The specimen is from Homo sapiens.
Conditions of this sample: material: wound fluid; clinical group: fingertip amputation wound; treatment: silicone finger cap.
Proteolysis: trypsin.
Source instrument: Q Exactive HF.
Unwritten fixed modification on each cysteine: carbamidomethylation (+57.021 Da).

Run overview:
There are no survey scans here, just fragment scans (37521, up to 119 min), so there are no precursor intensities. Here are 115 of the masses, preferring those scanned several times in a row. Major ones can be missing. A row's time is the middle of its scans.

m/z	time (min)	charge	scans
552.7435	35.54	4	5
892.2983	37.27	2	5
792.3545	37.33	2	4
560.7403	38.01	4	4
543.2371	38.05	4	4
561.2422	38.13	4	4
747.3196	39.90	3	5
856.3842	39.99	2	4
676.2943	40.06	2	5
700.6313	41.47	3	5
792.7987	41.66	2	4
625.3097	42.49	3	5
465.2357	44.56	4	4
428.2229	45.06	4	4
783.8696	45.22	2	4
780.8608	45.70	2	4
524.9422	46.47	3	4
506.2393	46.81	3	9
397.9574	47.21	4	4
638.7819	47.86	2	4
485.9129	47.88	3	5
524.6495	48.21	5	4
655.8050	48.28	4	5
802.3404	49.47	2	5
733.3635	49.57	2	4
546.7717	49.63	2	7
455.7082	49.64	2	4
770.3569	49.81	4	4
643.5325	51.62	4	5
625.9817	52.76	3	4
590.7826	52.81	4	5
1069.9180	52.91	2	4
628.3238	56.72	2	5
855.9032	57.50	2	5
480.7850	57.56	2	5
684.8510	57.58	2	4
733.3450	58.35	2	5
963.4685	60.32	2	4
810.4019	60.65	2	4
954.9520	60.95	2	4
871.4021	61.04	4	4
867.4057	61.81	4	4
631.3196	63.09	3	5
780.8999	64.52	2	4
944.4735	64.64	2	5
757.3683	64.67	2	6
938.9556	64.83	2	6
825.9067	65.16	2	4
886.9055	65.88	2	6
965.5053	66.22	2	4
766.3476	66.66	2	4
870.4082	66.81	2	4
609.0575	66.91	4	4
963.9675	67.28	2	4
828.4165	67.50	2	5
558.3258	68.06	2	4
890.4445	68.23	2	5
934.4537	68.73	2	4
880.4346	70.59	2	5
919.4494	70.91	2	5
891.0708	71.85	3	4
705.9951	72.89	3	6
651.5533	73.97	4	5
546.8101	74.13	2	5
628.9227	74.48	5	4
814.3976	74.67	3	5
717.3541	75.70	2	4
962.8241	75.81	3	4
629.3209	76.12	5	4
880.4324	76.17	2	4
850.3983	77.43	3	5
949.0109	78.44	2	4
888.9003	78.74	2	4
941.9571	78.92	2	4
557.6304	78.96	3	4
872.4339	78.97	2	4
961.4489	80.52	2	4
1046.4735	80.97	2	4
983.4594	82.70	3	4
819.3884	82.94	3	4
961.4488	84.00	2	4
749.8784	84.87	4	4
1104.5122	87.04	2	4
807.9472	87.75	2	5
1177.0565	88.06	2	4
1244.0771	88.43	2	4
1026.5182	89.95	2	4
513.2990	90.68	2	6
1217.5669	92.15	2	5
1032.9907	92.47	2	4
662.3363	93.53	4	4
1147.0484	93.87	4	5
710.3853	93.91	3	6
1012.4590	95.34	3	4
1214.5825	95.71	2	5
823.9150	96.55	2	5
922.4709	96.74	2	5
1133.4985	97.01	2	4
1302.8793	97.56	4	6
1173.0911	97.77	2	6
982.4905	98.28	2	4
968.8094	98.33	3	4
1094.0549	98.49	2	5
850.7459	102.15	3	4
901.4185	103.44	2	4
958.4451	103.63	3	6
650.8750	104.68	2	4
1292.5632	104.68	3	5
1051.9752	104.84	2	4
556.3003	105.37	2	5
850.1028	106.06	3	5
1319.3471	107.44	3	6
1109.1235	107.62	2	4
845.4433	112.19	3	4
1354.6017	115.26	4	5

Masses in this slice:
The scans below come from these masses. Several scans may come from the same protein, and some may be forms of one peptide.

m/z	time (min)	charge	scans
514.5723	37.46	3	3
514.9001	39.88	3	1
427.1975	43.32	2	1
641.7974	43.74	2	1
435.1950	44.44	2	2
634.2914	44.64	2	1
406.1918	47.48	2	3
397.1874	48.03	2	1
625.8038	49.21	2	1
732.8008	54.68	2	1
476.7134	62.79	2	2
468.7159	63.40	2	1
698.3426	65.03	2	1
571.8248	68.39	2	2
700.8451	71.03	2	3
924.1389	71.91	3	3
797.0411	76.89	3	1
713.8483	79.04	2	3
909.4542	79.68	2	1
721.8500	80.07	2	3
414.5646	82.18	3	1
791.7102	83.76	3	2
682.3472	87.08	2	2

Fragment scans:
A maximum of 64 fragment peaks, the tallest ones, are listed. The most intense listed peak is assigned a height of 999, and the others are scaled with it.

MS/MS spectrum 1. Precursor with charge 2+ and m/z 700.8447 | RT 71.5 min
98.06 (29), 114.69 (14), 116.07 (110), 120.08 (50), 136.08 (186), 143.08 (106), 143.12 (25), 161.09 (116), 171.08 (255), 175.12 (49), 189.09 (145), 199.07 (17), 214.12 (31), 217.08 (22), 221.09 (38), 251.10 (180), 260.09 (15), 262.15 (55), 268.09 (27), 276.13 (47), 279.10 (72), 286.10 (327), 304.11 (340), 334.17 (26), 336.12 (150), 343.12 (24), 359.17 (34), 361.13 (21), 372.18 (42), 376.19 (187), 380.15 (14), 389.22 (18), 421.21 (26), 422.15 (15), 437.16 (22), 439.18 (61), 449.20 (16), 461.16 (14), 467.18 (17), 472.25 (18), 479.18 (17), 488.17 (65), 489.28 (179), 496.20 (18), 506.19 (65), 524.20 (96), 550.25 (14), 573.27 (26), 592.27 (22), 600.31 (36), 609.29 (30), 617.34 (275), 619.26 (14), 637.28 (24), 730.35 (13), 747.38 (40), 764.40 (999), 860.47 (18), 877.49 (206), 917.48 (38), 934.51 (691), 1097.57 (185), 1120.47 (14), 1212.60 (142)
Shortlist:
1. STDYGIFQINSR 0.99
Source protein: Lysozyme C (LYZ, P61626)
Ions assigned: Imm-F = 120.08, Imm-Y = 136.08, a2 = 161.09, b2-H2O = 171.08, y1 = 175.12, b2 = 189.09, internal TD-H2O = 199.07, internal TD = 217.08, internal YG = 221.09, internal DY-CO = 251.10, y2 = 262.15, internal FQ = 276.13, internal DY = 279.10, b3-H2O = 286.10, b3 = 304.11, internal YGI = 334.17, internal DYG = 336.12, y3-NH3 = 359.17, y3 = 376.19, internal TDY = 380.15, internal IFQ = 389.22, internal TDYG = 437.16, a4 = 439.18, internal DYGI = 449.20, b4 = 467.18, y4-NH3 = 472.25, y4 = 489.28, a5 = 496.20, b5-H2O = 506.19, b5 = 524.20, y5-NH3 = 600.31, a6 = 609.29, y5 = 617.34, b6 = 637.28, y6-NH3 = 747.38, y6 = 764.40, y7-NH3 = 860.47, y7 = 877.49, y8-NH3 = 917.48, y8 = 934.51, y9 = 1097.57, y10 = 1212.60

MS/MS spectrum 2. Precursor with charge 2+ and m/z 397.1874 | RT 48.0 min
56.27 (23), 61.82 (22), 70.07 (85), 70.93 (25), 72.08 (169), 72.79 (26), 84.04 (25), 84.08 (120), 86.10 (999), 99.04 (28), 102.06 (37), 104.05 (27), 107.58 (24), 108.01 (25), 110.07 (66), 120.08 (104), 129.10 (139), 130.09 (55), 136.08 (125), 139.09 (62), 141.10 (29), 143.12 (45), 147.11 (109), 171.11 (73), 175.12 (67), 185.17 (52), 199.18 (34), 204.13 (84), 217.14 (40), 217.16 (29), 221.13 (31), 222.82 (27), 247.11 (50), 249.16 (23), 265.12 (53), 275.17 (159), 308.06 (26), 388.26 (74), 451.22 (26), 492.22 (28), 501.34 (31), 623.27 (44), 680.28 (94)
Shortlist:
1. LGMD[Dehydrated]GYR 0.55
Source protein: Lysozyme C (LYZ, P61626), if the peptide is right
Ions assigned: Imm-L/I = 86.10, Imm-M = 104.05, Imm-Y = 136.08, a2 = 143.12, b2 = 171.11, y1 = 175.12, y4 = 492.22, y6 = 680.28

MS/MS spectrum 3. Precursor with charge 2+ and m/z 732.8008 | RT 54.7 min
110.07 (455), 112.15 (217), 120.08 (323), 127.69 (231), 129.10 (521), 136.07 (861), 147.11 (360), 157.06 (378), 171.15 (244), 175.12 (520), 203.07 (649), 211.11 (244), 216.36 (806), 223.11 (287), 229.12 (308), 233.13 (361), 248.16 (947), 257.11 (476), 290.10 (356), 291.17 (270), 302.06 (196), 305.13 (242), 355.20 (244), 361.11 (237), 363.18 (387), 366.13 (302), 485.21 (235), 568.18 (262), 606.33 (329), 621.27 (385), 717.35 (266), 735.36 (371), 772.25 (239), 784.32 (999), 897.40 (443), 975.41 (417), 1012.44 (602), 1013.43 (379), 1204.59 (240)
Shortlist:
1. SDSYDIYNACEK 0.99
Source protein: Nicotinamide phosphoribosyltransferase (NAMPT, P43490)
Ions assigned: y1-H2O = 129.10, Imm-Y = 136.07, y1 = 147.11, b2 = 203.07, b3 = 290.10, internal DSY = 366.13, b5 = 568.18, y5 = 621.27, y6 = 784.32, y7 = 897.40, y8 = 1012.44

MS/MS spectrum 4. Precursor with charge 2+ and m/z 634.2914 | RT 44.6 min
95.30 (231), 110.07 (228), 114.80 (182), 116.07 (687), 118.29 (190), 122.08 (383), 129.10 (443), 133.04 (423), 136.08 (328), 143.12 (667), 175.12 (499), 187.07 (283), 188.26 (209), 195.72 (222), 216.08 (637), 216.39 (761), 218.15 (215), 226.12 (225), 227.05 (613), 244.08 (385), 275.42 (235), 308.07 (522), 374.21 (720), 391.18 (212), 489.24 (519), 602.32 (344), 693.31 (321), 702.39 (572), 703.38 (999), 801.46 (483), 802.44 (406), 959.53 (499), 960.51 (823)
Shortlist:
1. CM[Oxidation]GTVTLN[Deamidated]QAR 0.95
Source protein: Cathelicidin antimicrobial peptide (CAMP, P49913)
Ions assigned: a1 = 133.04, y1 = 175.12, b2-CH4SO = 244.08, b2 = 308.07, y3 = 374.21, y4 = 489.24, y5 = 602.32, y6 = 703.38, y7 = 802.44, y9 = 960.51

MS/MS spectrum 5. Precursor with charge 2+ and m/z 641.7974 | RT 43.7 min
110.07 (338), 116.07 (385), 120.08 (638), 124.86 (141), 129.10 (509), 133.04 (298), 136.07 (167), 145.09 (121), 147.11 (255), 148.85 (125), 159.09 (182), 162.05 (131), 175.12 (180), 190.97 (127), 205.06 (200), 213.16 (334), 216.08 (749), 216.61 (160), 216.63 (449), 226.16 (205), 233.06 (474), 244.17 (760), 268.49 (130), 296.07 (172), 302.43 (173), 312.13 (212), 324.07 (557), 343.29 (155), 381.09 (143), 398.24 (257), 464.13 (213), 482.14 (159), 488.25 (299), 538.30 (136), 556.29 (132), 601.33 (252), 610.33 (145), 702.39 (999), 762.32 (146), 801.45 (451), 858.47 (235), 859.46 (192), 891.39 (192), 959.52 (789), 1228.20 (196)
Shortlist:
1. CM[Dioxidation]GTVTLNQAR 0.90
Source protein: Cathelicidin antimicrobial peptide (CAMP, P49913)
Ions assigned: a1 = 133.04, y1 = 175.12, a2 = 296.07, b2 = 324.07, b3 = 381.09, b4-H2O = 464.13, b4 = 482.14, y4 = 488.25, y5 = 601.33, y6 = 702.39, y7 = 801.45, y9 = 959.52

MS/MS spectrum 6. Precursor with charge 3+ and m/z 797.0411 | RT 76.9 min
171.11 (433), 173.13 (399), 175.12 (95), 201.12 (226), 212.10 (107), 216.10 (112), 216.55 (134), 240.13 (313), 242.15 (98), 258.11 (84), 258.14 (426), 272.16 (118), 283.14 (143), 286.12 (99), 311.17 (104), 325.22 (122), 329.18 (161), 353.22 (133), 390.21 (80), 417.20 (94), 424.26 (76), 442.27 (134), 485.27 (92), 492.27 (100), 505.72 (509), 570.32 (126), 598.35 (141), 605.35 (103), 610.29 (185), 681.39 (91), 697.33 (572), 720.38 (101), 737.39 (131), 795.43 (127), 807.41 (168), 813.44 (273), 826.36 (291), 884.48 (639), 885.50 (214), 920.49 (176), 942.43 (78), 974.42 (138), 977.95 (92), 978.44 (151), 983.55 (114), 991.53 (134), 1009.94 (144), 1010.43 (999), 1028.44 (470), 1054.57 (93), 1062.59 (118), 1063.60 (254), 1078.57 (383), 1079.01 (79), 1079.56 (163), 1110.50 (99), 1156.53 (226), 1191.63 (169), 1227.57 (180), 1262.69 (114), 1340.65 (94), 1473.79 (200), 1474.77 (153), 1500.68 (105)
Shortlist:
1. GISLANWM[Oxidation]CLAKW[Oxidation]ESGYNTR 0.75
2. GISLANW[Oxidation]MCLAKW[Oxidation]ESGYNTR 0.15
Positional isomers that this scan does not fully resolve.
Source protein: Lysozyme C (LYZ, P61626)
Ions assigned (top candidate): b2 = 171.11, internal IS-CO = 173.13, y1 = 175.12, internal IS = 201.12, internal NT = 216.10, b3-H2O = 240.13, b3 = 258.14, internal SLA = 272.16, b4-H2O = 353.22, y3 = 390.21, b5-H2O = 424.26, b5 = 442.27, y8-H2O 2+ = 505.72, y5 = 610.29, y6 = 697.33, y7 = 826.36, y15-CH4SO 2+ = 942.43, y15 2+ = 974.42, y16 2+ = 1009.94, y8-H2O = 1010.43, y8 = 1028.44, y9 = 1156.53, y10 = 1227.57, y11 = 1340.65, y12 = 1500.68

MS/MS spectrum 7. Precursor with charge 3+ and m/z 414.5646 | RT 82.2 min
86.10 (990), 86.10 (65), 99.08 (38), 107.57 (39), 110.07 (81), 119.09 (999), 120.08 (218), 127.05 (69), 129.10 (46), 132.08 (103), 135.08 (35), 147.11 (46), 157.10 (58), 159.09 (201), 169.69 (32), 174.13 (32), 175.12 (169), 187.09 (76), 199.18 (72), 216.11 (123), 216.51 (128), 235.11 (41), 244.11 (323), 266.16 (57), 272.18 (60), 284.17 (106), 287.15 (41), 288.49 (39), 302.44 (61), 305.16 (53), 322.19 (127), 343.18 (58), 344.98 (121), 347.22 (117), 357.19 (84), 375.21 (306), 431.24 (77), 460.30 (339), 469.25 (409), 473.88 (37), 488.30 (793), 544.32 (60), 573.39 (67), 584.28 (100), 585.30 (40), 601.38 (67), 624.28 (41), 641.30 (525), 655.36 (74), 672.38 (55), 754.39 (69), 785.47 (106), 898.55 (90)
Shortlist:
1. RFALLGDFFR 0.99
Source protein: Cathelicidin antimicrobial peptide (CAMP, P49913)
Ions assigned: Imm-L/I = 86.10, Imm-F = 120.08, y1 = 175.12, b2-NH3 = 287.15, y2-NH3 = 305.16, y2 = 322.19, a3 = 347.22, b3 = 375.21, a4 = 460.30, y3 = 469.25, b4 = 488.30, a5 = 573.39, y4 = 584.28, b5 = 601.38, y5-NH3 = 624.28, y5 = 641.30, y6 = 754.39
Likely co-fragmented peptide: VGWLIQLFHK, charge 3, m/z 414.24; its peaks: y1 = 147.11, b2 = 157.10, y2 = 284.17, b3 = 343.18, y3 = 431.24, y4 = 544.32, y5 = 672.38, y6 = 785.47, y7 = 898.55

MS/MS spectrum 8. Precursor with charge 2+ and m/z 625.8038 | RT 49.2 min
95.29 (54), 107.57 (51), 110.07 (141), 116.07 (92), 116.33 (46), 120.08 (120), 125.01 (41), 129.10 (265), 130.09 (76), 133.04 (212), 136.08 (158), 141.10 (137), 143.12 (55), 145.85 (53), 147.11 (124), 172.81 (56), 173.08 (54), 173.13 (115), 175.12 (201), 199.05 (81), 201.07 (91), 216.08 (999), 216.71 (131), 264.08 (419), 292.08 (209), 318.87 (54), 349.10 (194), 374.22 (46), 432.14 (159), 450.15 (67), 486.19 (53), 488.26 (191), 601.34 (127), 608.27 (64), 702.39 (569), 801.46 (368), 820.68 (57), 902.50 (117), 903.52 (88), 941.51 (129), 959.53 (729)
Relative to scan 5, this peptide measures about 31.99 Da lighter. The peaks in common include scan 5's y1, y4, y5, y6, y7 and y9. Shifted by that mass: that scan's b2 to 292.08, b3 to 349.10, b4 to 450.15.
Shortlist:
1. CMGTVTLNQAR 0.99
Source protein: Cathelicidin antimicrobial peptide (CAMP, P49913)
Ions assigned: a1 = 133.04, y1 = 175.12, a2 = 264.08, b2 = 292.08, b3 = 349.10, y3 = 374.22, b4-H2O = 432.14, b4 = 450.15, y4 = 488.26, y5 = 601.34, y6 = 702.39, y7 = 801.46, y8 = 902.50, y9-H2O = 941.51, y9 = 959.53

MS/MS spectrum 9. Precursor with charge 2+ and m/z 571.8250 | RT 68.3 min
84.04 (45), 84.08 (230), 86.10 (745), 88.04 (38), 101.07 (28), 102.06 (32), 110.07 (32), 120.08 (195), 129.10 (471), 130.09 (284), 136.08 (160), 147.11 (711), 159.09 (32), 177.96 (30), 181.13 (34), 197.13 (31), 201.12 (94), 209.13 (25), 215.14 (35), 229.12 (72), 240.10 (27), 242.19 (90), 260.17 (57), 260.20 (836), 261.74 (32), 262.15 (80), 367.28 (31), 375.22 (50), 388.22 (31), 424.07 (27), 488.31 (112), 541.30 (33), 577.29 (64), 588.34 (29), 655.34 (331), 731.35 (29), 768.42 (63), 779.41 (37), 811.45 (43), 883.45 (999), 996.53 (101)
Shortlist:
1. VPEKSINDLK 0.90
2. VPEKSNIDLK 0.05
These differ by one swap of neighbours.
Source protein: Trafficking protein particle complex subunit 8 (TRAPPC8, Q9Y2L5)
Ions assigned (top candidate): Imm-E-H2O = 84.04, Imm-K-NH3 = 84.08, Imm-L/I = 86.10, Imm-D = 88.04, Imm-E = 102.06, y1-H2O = 129.10, y1-NH3 = 130.09, y1 = 147.11, b2 = 197.13, internal SI = 201.12, internal DL = 229.12, y2-H2O = 242.19, y2 = 260.20, b5-H2O 2+ = 262.15, y3 = 375.22, b5 = 541.30, b7 = 768.42, b8 = 883.45, b9 = 996.53

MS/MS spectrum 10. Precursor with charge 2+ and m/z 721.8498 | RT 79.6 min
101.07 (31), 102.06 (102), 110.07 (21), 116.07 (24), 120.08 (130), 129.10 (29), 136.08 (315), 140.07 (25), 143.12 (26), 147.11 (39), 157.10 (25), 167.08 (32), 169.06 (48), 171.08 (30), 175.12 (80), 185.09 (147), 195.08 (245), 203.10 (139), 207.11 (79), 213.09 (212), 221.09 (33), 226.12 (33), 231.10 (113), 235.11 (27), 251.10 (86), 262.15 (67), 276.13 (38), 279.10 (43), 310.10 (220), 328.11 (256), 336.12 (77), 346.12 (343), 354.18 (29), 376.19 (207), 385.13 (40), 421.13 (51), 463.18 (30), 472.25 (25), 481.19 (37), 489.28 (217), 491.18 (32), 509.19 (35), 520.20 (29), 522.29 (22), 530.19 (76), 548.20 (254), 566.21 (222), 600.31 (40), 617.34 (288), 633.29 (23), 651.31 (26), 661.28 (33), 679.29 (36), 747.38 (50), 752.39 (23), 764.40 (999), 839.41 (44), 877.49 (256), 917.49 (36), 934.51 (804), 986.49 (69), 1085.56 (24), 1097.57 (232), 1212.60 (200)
Relative to scan 1, the neutral mass is about 42.01 Da heavier. Recurring here: scan 1's y3, y4, y5, y6, y7, y8, y9 and y10. Shifted by that mass: scan 1's b2 to 231.10, b3 to 346.12, b4 to 509.19, b5 to 566.21, b6 to 679.29.
Shortlist:
1. [Acetyl]-STDYGIFQINSR 0.85
Source protein: Lysozyme C (LYZ, P61626)
Ions assigned: Imm-Q = 101.07, a1 = 102.06, Imm-F = 120.08, Imm-Y = 136.08, y1 = 175.12, a2 = 203.10, b2-H2O = 213.09, internal YG = 221.09, b2 = 231.10, internal DY-CO = 251.10, y2 = 262.15, internal FQ = 276.13, internal DY = 279.10, b3-H2O = 328.11, internal DYG = 336.12, b3 = 346.12, y3 = 376.19, y4-NH3 = 472.25, a4 = 481.19, y4 = 489.28, b4-H2O = 491.18, b4 = 509.19, b5-H2O = 548.20, b5 = 566.21, y5-NH3 = 600.31, y5 = 617.34, b6-H2O = 661.28, b6 = 679.29, y6-NH3 = 747.38, y6 = 764.40, y7 = 877.49, y8-NH3 = 917.49, y8 = 934.51, y9 = 1097.57, y10 = 1212.60

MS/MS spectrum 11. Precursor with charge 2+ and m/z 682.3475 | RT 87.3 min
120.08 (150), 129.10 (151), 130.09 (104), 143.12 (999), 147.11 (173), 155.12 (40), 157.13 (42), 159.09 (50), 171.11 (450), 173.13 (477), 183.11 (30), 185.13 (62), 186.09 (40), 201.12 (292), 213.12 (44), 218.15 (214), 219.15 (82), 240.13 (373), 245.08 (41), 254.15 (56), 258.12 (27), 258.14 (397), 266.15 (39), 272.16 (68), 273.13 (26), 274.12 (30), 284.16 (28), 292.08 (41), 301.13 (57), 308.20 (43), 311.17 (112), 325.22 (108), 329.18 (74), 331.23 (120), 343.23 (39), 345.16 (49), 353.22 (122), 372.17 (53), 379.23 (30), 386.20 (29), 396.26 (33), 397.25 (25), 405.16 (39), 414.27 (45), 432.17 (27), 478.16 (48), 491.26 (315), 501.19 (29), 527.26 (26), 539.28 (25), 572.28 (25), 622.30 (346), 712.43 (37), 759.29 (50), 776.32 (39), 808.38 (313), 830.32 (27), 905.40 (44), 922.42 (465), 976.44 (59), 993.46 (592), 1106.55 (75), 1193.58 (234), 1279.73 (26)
Shortlist:
1. GISLANWMCLAK 0.99
Source protein: Lysozyme C (LYZ, P61626)
Ions assigned: y1-H2O = 129.10, y1-NH3 = 130.09, a2 = 143.12, y1 = 147.11, internal LA-CO = 157.13, Imm-W = 159.09, b2 = 171.11, internal LA = 185.13, internal AN = 186.09, y2-NH3 = 201.12, y2 = 218.15, b3-H2O = 240.13, internal SLA-H2O = 254.15, b3 = 258.14, internal SLA = 272.16, internal NW-CO = 273.13, internal CL = 274.12, internal MC = 292.08, internal NW = 301.13, y3 = 331.23, internal CLA = 345.16, b4-H2O = 353.22, internal ANW = 372.17, internal SLAN = 386.20, internal MCL = 405.16, internal NWM = 432.17, internal WMC = 478.16, y4 = 491.26, b6-NH3 = 539.28, y5 = 622.30, y6 = 808.38, y7-NH3 = 905.40, y7 = 922.42, y8-NH3 = 976.44, y8 = 993.46, y9 = 1106.55, y10 = 1193.58

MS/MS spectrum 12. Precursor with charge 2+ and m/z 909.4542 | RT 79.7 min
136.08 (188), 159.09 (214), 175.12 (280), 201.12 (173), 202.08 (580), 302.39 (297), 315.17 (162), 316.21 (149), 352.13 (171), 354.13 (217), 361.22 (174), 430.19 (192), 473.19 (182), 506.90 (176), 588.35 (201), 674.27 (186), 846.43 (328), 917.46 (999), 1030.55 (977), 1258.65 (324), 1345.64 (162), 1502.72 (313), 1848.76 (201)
Shortlist:
1. NSISDDRLETQSLPSR 0.90
Source protein: Tyrosine-protein phosphatase non-receptor type 4 (PTPN4, P29074)
Ions assigned: y1 = 175.12, internal SI = 201.12, b2 = 202.08, b3 = 315.17, y8 = 917.46, y9 = 1030.55

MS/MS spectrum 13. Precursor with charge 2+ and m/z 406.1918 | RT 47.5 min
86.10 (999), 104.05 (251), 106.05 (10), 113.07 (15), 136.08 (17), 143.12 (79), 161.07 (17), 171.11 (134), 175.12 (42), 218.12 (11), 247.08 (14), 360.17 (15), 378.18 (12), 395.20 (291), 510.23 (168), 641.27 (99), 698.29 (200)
Shortlist:
1. LGMDGYR 0.99
Source protein: Lysozyme C (LYZ, P61626)
Ions assigned: Imm-L/I = 86.10, Imm-M = 104.05, Imm-Y = 136.08, a2 = 143.12, b2 = 171.11, y1 = 175.12, internal MD = 247.08, y3-NH3 = 378.18, y3 = 395.20, y4 = 510.23, y5 = 641.27, y6 = 698.29

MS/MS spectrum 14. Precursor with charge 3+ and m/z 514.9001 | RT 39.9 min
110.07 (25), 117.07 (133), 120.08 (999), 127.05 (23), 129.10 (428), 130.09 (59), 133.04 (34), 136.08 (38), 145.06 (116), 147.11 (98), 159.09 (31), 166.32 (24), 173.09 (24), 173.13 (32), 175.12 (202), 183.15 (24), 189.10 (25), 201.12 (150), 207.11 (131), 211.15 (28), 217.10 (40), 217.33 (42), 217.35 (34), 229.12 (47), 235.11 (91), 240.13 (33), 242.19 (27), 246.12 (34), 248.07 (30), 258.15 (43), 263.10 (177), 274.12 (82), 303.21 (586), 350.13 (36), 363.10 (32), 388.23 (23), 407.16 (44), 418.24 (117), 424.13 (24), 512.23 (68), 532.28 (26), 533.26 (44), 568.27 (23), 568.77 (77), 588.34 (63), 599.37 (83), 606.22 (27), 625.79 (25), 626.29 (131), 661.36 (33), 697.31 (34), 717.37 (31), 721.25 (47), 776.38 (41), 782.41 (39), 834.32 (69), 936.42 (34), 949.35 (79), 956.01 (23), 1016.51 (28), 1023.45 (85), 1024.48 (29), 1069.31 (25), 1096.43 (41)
Shortlist:
1. GSFDISCDKDN[Deamidated]KR 0.99
Source protein: Cathelicidin antimicrobial peptide (CAMP, P49913)
Ions assigned: a2 = 117.07, Imm-F = 120.08, b2-H2O = 127.05, Imm-C(cam) = 133.04, b2 = 145.06, internal IS-CO = 173.13, y1 = 175.12, internal IS = 201.12, internal SF-CO = 207.11, internal SF-H2O = 217.10, internal DI = 229.12, internal SF = 235.11, internal SC = 248.07, internal FD = 263.10, b3-H2O = 274.12, y2 = 303.21, internal SFD = 350.13, internal SCD = 363.10, b4 = 407.16, y3 = 418.24, y8 2+ = 512.23, y4 = 533.26, y9 2+ = 568.77, y10 2+ = 626.29, y5 = 661.36, y6 = 776.38, y7 = 936.42, y8 = 1023.45

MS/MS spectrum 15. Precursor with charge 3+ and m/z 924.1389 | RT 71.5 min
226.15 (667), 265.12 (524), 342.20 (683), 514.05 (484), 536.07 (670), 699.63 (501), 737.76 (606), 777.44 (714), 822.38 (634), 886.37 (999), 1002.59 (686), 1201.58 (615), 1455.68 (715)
Shortlist:
1. LLDLDPRPTM[Oxidation]DGDPDTPKPVSFTVK 0.60
Source protein: Cathelicidin antimicrobial peptide (CAMP, P49913), if the peptide is right
Ions assigned: b3 = 342.20, y7 = 777.44, y9 = 1002.59, b13 = 1455.68

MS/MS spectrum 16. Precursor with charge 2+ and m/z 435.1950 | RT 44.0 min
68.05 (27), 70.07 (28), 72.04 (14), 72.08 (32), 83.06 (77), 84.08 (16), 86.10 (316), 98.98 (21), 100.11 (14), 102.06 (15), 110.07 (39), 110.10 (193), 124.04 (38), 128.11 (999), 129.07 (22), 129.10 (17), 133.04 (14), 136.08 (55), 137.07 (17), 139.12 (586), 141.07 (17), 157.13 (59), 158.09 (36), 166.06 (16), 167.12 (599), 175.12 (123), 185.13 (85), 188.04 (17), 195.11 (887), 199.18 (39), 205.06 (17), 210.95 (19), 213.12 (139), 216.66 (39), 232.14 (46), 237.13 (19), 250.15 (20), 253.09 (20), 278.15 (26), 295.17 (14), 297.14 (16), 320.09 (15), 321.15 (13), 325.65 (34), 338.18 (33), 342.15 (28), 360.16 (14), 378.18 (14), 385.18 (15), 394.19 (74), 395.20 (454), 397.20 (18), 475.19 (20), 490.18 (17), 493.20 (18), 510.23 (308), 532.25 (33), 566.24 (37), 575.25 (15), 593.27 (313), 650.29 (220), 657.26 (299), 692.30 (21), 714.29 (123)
Against scan 13, the neutral mass is about 58.01 Da heavier. Recurring here: scan 13's y1, y3 and y4.
Shortlist:
1. [Acetyl]-LGM[Oxidation]DGYR 0.90
Source protein: Lysozyme C (LYZ, P61626)
Ions assigned: Imm-L/I = 86.10, a1 = 128.11, Imm-Y = 136.08, y1-NH3 = 158.09, y1 = 175.12, a2 = 185.13, b2-H2O = 195.11, internal GM[Oxidation] = 205.06, b2 = 213.12, y2-NH3 = 321.15, y2 = 338.18, b3-H2O = 342.15, b3 = 360.16, y3-NH3 = 378.18, y3 = 395.20, y4-NH3 = 493.20, y4 = 510.23, y5-CH4SO = 593.27, y6-CH4SO = 650.29, y5 = 657.26, y6 = 714.29

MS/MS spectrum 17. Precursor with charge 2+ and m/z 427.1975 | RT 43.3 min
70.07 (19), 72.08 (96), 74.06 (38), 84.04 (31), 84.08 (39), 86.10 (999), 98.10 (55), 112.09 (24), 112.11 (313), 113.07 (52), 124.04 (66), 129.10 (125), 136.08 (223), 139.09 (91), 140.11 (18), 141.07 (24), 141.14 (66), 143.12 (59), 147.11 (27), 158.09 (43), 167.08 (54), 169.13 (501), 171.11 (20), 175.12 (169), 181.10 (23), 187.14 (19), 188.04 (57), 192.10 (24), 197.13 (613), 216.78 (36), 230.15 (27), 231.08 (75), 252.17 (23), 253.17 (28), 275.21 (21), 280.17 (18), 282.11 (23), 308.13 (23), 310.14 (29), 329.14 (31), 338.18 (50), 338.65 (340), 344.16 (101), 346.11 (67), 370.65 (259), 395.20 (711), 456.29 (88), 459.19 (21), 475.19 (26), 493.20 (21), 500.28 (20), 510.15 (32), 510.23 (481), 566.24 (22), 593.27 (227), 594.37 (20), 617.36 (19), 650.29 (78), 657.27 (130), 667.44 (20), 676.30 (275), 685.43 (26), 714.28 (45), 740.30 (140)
Against scan 16, this peptide measures about 16.00 Da lighter. The peaks in common include scan 16's y1, y2, y3, y4, y5 and y6. Moved by the same mass: scan 16's b2 to 197.13, b3 to 344.16.
Shortlist:
1. [Delta:H(2)C(2)]-LGM[Oxidation]DGYR 0.80
Source protein: Lysozyme C (LYZ, P61626), if the peptide is right
Ions assigned: Imm-L/I = 86.10, Imm-R-NH3 = 112.09, a1 = 112.11, Imm-Y = 136.08, b1 = 140.11, y1-NH3 = 158.09, a2 = 169.13, y1 = 175.12, b2 = 197.13, b3-CH4SO = 280.17, y5 2+ = 329.14, y2 = 338.18, b3 = 344.16, y3 = 395.20, b4 = 459.19, y4-NH3 = 493.20, y4 = 510.23, y5-CH4SO = 593.27, y6-CH4SO = 650.29, y5 = 657.27, y6 = 714.28

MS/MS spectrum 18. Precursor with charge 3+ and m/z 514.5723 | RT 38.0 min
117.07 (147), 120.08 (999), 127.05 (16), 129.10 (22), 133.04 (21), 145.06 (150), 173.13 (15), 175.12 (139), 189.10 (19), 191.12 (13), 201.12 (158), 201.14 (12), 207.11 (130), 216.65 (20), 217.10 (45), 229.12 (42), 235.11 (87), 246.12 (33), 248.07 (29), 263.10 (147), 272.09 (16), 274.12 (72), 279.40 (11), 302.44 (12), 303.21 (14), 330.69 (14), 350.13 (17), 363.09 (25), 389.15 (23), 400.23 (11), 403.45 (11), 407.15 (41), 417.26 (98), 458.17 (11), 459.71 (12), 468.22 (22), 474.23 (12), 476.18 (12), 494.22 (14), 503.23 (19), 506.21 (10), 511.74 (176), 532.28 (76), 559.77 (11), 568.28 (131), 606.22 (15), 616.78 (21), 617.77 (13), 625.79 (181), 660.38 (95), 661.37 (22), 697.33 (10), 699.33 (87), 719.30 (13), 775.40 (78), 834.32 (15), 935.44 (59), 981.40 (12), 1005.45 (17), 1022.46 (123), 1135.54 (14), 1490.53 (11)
Against scan 14, the neutral mass is about 0.98 Da lighter. Recurring here: scan 14's b2, b4, y1 and y2. Shifted by that mass: scan 14's y3 to 417.26, y4 to 532.28, y5 to 660.38, y6 to 775.40, y7 to 935.44.
Shortlist:
1. GSFDISCDKDNKR 0.99
Source protein: Cathelicidin antimicrobial peptide (CAMP, P49913)
Ions assigned: a2 = 117.07, Imm-F = 120.08, b2-H2O = 127.05, Imm-C(cam) = 133.04, b2 = 145.06, internal IS-CO = 173.13, y1 = 175.12, internal IS = 201.12, internal SF-CO = 207.11, internal SF-H2O = 217.10, internal DI = 229.12, internal SF = 235.11, internal SC = 248.07, internal FD = 263.10, b3-H2O = 274.12, y2 = 303.21, y5 2+ = 330.69, internal SFD = 350.13, internal SCD = 363.09, b4-H2O = 389.15, y3-NH3 = 400.23, b4 = 407.15, y3 = 417.26, y7-NH3 2+ = 459.71, y7 2+ = 468.22, internal DISC = 476.18, y8-NH3 2+ = 503.23, y8 2+ = 511.74, y4 = 532.28, y9-NH3 2+ = 559.77, y9 2+ = 568.28, y10-H2O 2+ = 616.78, y10 2+ = 625.79, y5 = 660.38, y11 2+ = 699.33, y6 = 775.40, y7 = 935.44, y8-NH3 = 1005.45, y8 = 1022.46

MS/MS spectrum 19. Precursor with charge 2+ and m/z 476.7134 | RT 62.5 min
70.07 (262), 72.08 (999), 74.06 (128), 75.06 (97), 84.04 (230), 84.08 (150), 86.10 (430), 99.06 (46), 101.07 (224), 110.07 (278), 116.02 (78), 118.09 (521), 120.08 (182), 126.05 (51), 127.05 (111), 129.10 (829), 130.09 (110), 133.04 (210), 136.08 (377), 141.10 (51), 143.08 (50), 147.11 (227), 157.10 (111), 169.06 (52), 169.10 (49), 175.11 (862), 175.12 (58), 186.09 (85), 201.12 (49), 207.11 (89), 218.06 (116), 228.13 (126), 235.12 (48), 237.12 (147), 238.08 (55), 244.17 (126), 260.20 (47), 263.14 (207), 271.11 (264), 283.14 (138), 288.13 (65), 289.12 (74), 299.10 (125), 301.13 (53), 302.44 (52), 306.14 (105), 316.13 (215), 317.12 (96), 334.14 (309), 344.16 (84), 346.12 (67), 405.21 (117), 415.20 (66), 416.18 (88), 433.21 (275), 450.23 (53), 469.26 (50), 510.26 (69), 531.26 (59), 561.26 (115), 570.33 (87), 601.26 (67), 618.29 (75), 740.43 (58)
Shortlist:
1. [Acetyl]-QYVQGCGV 0.50
Source protein: Lysozyme C (LYZ, P61626), if the peptide is right
Ions assigned: Imm-V = 72.08, Imm-Q-NH3 = 84.04, Imm-Q = 101.07, y1 = 118.09, Imm-C(cam) = 133.04, Imm-Y = 136.08, a1 = 143.08, y2-H2O = 157.10, y2 = 175.11, internal QG = 186.09, internal GC = 218.06, internal VQ = 228.13, internal YV = 263.14, a2 = 306.14, b2-H2O = 316.13, b2-NH3 = 317.12, b2 = 334.14, internal QGC = 346.12, a3 = 405.21, b3-H2O = 415.20, b3-NH3 = 416.18, b3 = 433.21, b4 = 561.26, b5-NH3 = 601.26, b5 = 618.29

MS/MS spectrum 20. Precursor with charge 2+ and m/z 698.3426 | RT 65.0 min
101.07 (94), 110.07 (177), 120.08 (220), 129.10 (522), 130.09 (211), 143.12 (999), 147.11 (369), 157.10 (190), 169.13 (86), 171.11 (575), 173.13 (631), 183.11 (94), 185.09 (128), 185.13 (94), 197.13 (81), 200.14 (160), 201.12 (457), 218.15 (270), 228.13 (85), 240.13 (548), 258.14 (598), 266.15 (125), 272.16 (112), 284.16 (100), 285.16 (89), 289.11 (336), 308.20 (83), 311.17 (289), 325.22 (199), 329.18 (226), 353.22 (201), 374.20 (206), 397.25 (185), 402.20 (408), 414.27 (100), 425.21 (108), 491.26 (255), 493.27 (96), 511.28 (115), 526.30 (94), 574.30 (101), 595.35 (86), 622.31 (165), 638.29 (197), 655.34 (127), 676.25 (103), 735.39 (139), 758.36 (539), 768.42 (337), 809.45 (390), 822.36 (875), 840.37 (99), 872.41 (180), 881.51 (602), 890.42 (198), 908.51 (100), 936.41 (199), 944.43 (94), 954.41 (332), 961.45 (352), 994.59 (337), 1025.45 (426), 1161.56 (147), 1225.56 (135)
Against scan 11, this peptide measures about 31.99 Da heavier. Shared peaks include that scan's b2, b3, y1, y2 and y4. Moved by the same mass: that scan's y6 to 840.37, y7 to 954.41, y8 to 1025.45, y10 to 1225.56.
Shortlist:
1. GISLANW[Oxidation]M[Oxidation]CLAK 0.90
Source protein: Lysozyme C (LYZ, P61626)
Ions assigned: y1-H2O = 129.10, y1-NH3 = 130.09, a2 = 143.12, y1 = 147.11, b2 = 171.11, y2-H2O = 200.14, y2-NH3 = 201.12, y2 = 218.15, b3-H2O = 240.13, b3 = 258.14, internal SLA = 272.16, b4-H2O = 353.22, y4 = 491.26, y5-CH4SO = 574.30, y5 = 638.29, y6 = 840.37, y7-CH4SO = 890.42, y7 = 954.41, y8-CH4SO = 961.45, y8 = 1025.45, y10-CH4SO = 1161.56, y10 = 1225.56

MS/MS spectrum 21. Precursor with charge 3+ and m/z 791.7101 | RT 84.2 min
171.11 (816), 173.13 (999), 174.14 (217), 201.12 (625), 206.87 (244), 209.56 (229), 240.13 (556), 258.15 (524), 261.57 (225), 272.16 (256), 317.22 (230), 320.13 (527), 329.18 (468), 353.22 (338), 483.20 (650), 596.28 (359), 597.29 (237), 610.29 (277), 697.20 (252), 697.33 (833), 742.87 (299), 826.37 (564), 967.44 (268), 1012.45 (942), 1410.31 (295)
Shortlist:
1. GISLANWM[Oxidation]CLAKWESGYNTR 0.90
Source protein: Lysozyme C (LYZ, P61626)
Ions assigned: b2 = 171.11, internal IS-CO = 173.13, internal IS = 201.12, b3-H2O = 240.13, b3 = 258.15, internal SLA = 272.16, b4-H2O = 353.22, y10-H2O 2+ = 597.29, y5 = 610.29, y6 = 697.33, y7 = 826.37, y8 = 1012.45

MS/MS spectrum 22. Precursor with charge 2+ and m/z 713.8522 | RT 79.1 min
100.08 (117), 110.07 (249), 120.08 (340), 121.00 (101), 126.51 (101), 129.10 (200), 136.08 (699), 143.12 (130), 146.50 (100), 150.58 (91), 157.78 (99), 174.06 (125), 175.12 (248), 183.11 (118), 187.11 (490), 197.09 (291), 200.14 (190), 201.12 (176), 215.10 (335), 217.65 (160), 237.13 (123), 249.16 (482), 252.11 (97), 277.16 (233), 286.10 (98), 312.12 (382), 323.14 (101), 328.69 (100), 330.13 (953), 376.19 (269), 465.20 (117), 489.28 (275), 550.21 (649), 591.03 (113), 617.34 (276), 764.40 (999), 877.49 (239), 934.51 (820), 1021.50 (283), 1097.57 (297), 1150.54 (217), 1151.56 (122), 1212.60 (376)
Against scan 1, the neutral mass is about 26.02 Da heavier. The peaks in common include scan 1's y3, y4, y5, y6, y7, y8, y9 and y10. Shifted by that mass: scan 1's b2 to 215.10, b3 to 330.13, b5 to 550.21.
Shortlist:
1. [Delta:H(2)C(2)]-STDYGIFQINSR 0.85
Source protein: Lysozyme C (LYZ, P61626)
Ions assigned: Imm-F = 120.08, Imm-Y = 136.08, y1 = 175.12, a2 = 187.11, b2-H2O = 197.09, b2 = 215.10, b3-H2O = 312.12, b3 = 330.13, y3 = 376.19, y4 = 489.28, b5 = 550.21, y5 = 617.34, y6 = 764.40, y7 = 877.49, y8 = 934.51, y9 = 1097.57, y10 = 1212.60

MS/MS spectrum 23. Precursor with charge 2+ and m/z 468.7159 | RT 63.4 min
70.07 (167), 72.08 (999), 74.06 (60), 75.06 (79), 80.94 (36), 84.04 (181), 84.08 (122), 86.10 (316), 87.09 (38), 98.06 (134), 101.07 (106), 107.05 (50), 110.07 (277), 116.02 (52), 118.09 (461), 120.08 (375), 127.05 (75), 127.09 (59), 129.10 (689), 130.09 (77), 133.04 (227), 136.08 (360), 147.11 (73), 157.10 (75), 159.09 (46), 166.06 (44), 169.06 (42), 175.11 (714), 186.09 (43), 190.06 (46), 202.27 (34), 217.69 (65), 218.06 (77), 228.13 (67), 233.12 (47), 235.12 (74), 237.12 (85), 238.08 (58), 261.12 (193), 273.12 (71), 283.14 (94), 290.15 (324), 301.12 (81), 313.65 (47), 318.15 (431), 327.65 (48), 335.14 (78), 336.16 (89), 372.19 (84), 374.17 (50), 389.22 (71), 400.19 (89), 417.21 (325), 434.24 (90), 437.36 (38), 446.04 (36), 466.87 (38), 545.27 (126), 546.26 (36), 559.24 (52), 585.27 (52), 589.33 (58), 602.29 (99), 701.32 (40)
Shortlist:
1. [Delta:H(2)C(2)]-QYVQGCGV 0.85
Source protein: Lysozyme C (LYZ, P61626)
Ions assigned: Imm-V = 72.08, Imm-Q-NH3 = 84.04, Imm-Q = 101.07, y1 = 118.09, a1 = 127.09, Imm-C(cam) = 133.04, Imm-Y = 136.08, y2-H2O = 157.10, y2 = 175.11, internal QG = 186.09, internal GC-CO = 190.06, internal GC = 218.06, internal VQ = 228.13, a2 = 290.15, b2-NH3 = 301.12, b2 = 318.15, y3 = 335.14, a3 = 389.22, b3-NH3 = 400.19, b3 = 417.21, b4 = 545.27, b5-NH3 = 585.27, b5 = 602.29

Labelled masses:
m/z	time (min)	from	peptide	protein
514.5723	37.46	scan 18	GSFDISCDKDNKR	CAMP
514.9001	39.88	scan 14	GSFDISCDKDN[Deamidated]KR	CAMP
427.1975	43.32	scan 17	[Delta:H(2)C(2)]-LGM[Oxidation]DGYR (uncertain)	LYZ, if the peptide is right
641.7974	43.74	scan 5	CM[Dioxidation]GTVTLNQAR	CAMP
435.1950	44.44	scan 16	[Acetyl]-LGM[Oxidation]DGYR	LYZ
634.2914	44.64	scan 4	CM[Oxidation]GTVTLN[Deamidated]QAR	CAMP
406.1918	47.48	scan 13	LGMDGYR	LYZ
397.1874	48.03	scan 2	LGMD[Dehydrated]GYR (uncertain)	LYZ, if the peptide is right
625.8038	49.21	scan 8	CMGTVTLNQAR	CAMP
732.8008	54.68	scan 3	SDSYDIYNACEK	NAMPT
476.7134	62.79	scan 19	[Acetyl]-QYVQGCGV (uncertain)	LYZ, if the peptide is right
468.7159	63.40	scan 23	[Delta:H(2)C(2)]-QYVQGCGV	LYZ
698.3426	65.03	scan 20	GISLANW[Oxidation]M[Oxidation]CLAK	LYZ
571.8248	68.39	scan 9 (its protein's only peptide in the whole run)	VPEKSINDLK	TRAPPC8 (rests on one peptide)
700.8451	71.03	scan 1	STDYGIFQINSR	LYZ
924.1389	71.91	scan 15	LLDLDPRPTM[Oxidation]DGDPDTPKPVSFTVK (uncertain)	CAMP, if the peptide is right
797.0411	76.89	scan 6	GISLANWM[Oxidation]CLAKW[Oxidation]ESGYNTR (site uncertain)	LYZ
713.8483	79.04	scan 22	[Delta:H(2)C(2)]-STDYGIFQINSR	LYZ
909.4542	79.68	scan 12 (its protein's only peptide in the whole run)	NSISDDRLETQSLPSR	PTPN4 (rests on one peptide)
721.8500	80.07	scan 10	[Acetyl]-STDYGIFQINSR	LYZ
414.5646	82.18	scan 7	RFALLGDFFR	CAMP
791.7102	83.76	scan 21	GISLANWM[Oxidation]CLAKWESGYNTR	LYZ
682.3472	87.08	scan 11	GISLANWMCLAK	LYZ

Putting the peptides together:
- Scans 1, 6, 10, 11, 13, 16, 20, 21, 22 and 23: 5 peptides of Lysozyme C (LYZ, P61626). These scans cover residues 33-59, 69-80 and 141-148 of its 148 residues. Scans 2, 17 and 19 may belong here too.
- Scans 4, 5, 7, 8, 14 and 18: 3 peptides of Cathelicidin antimicrobial peptide (CAMP, P49913). These scans cover residues 108-140 of its 170 residues. Scan 15 may belong here too.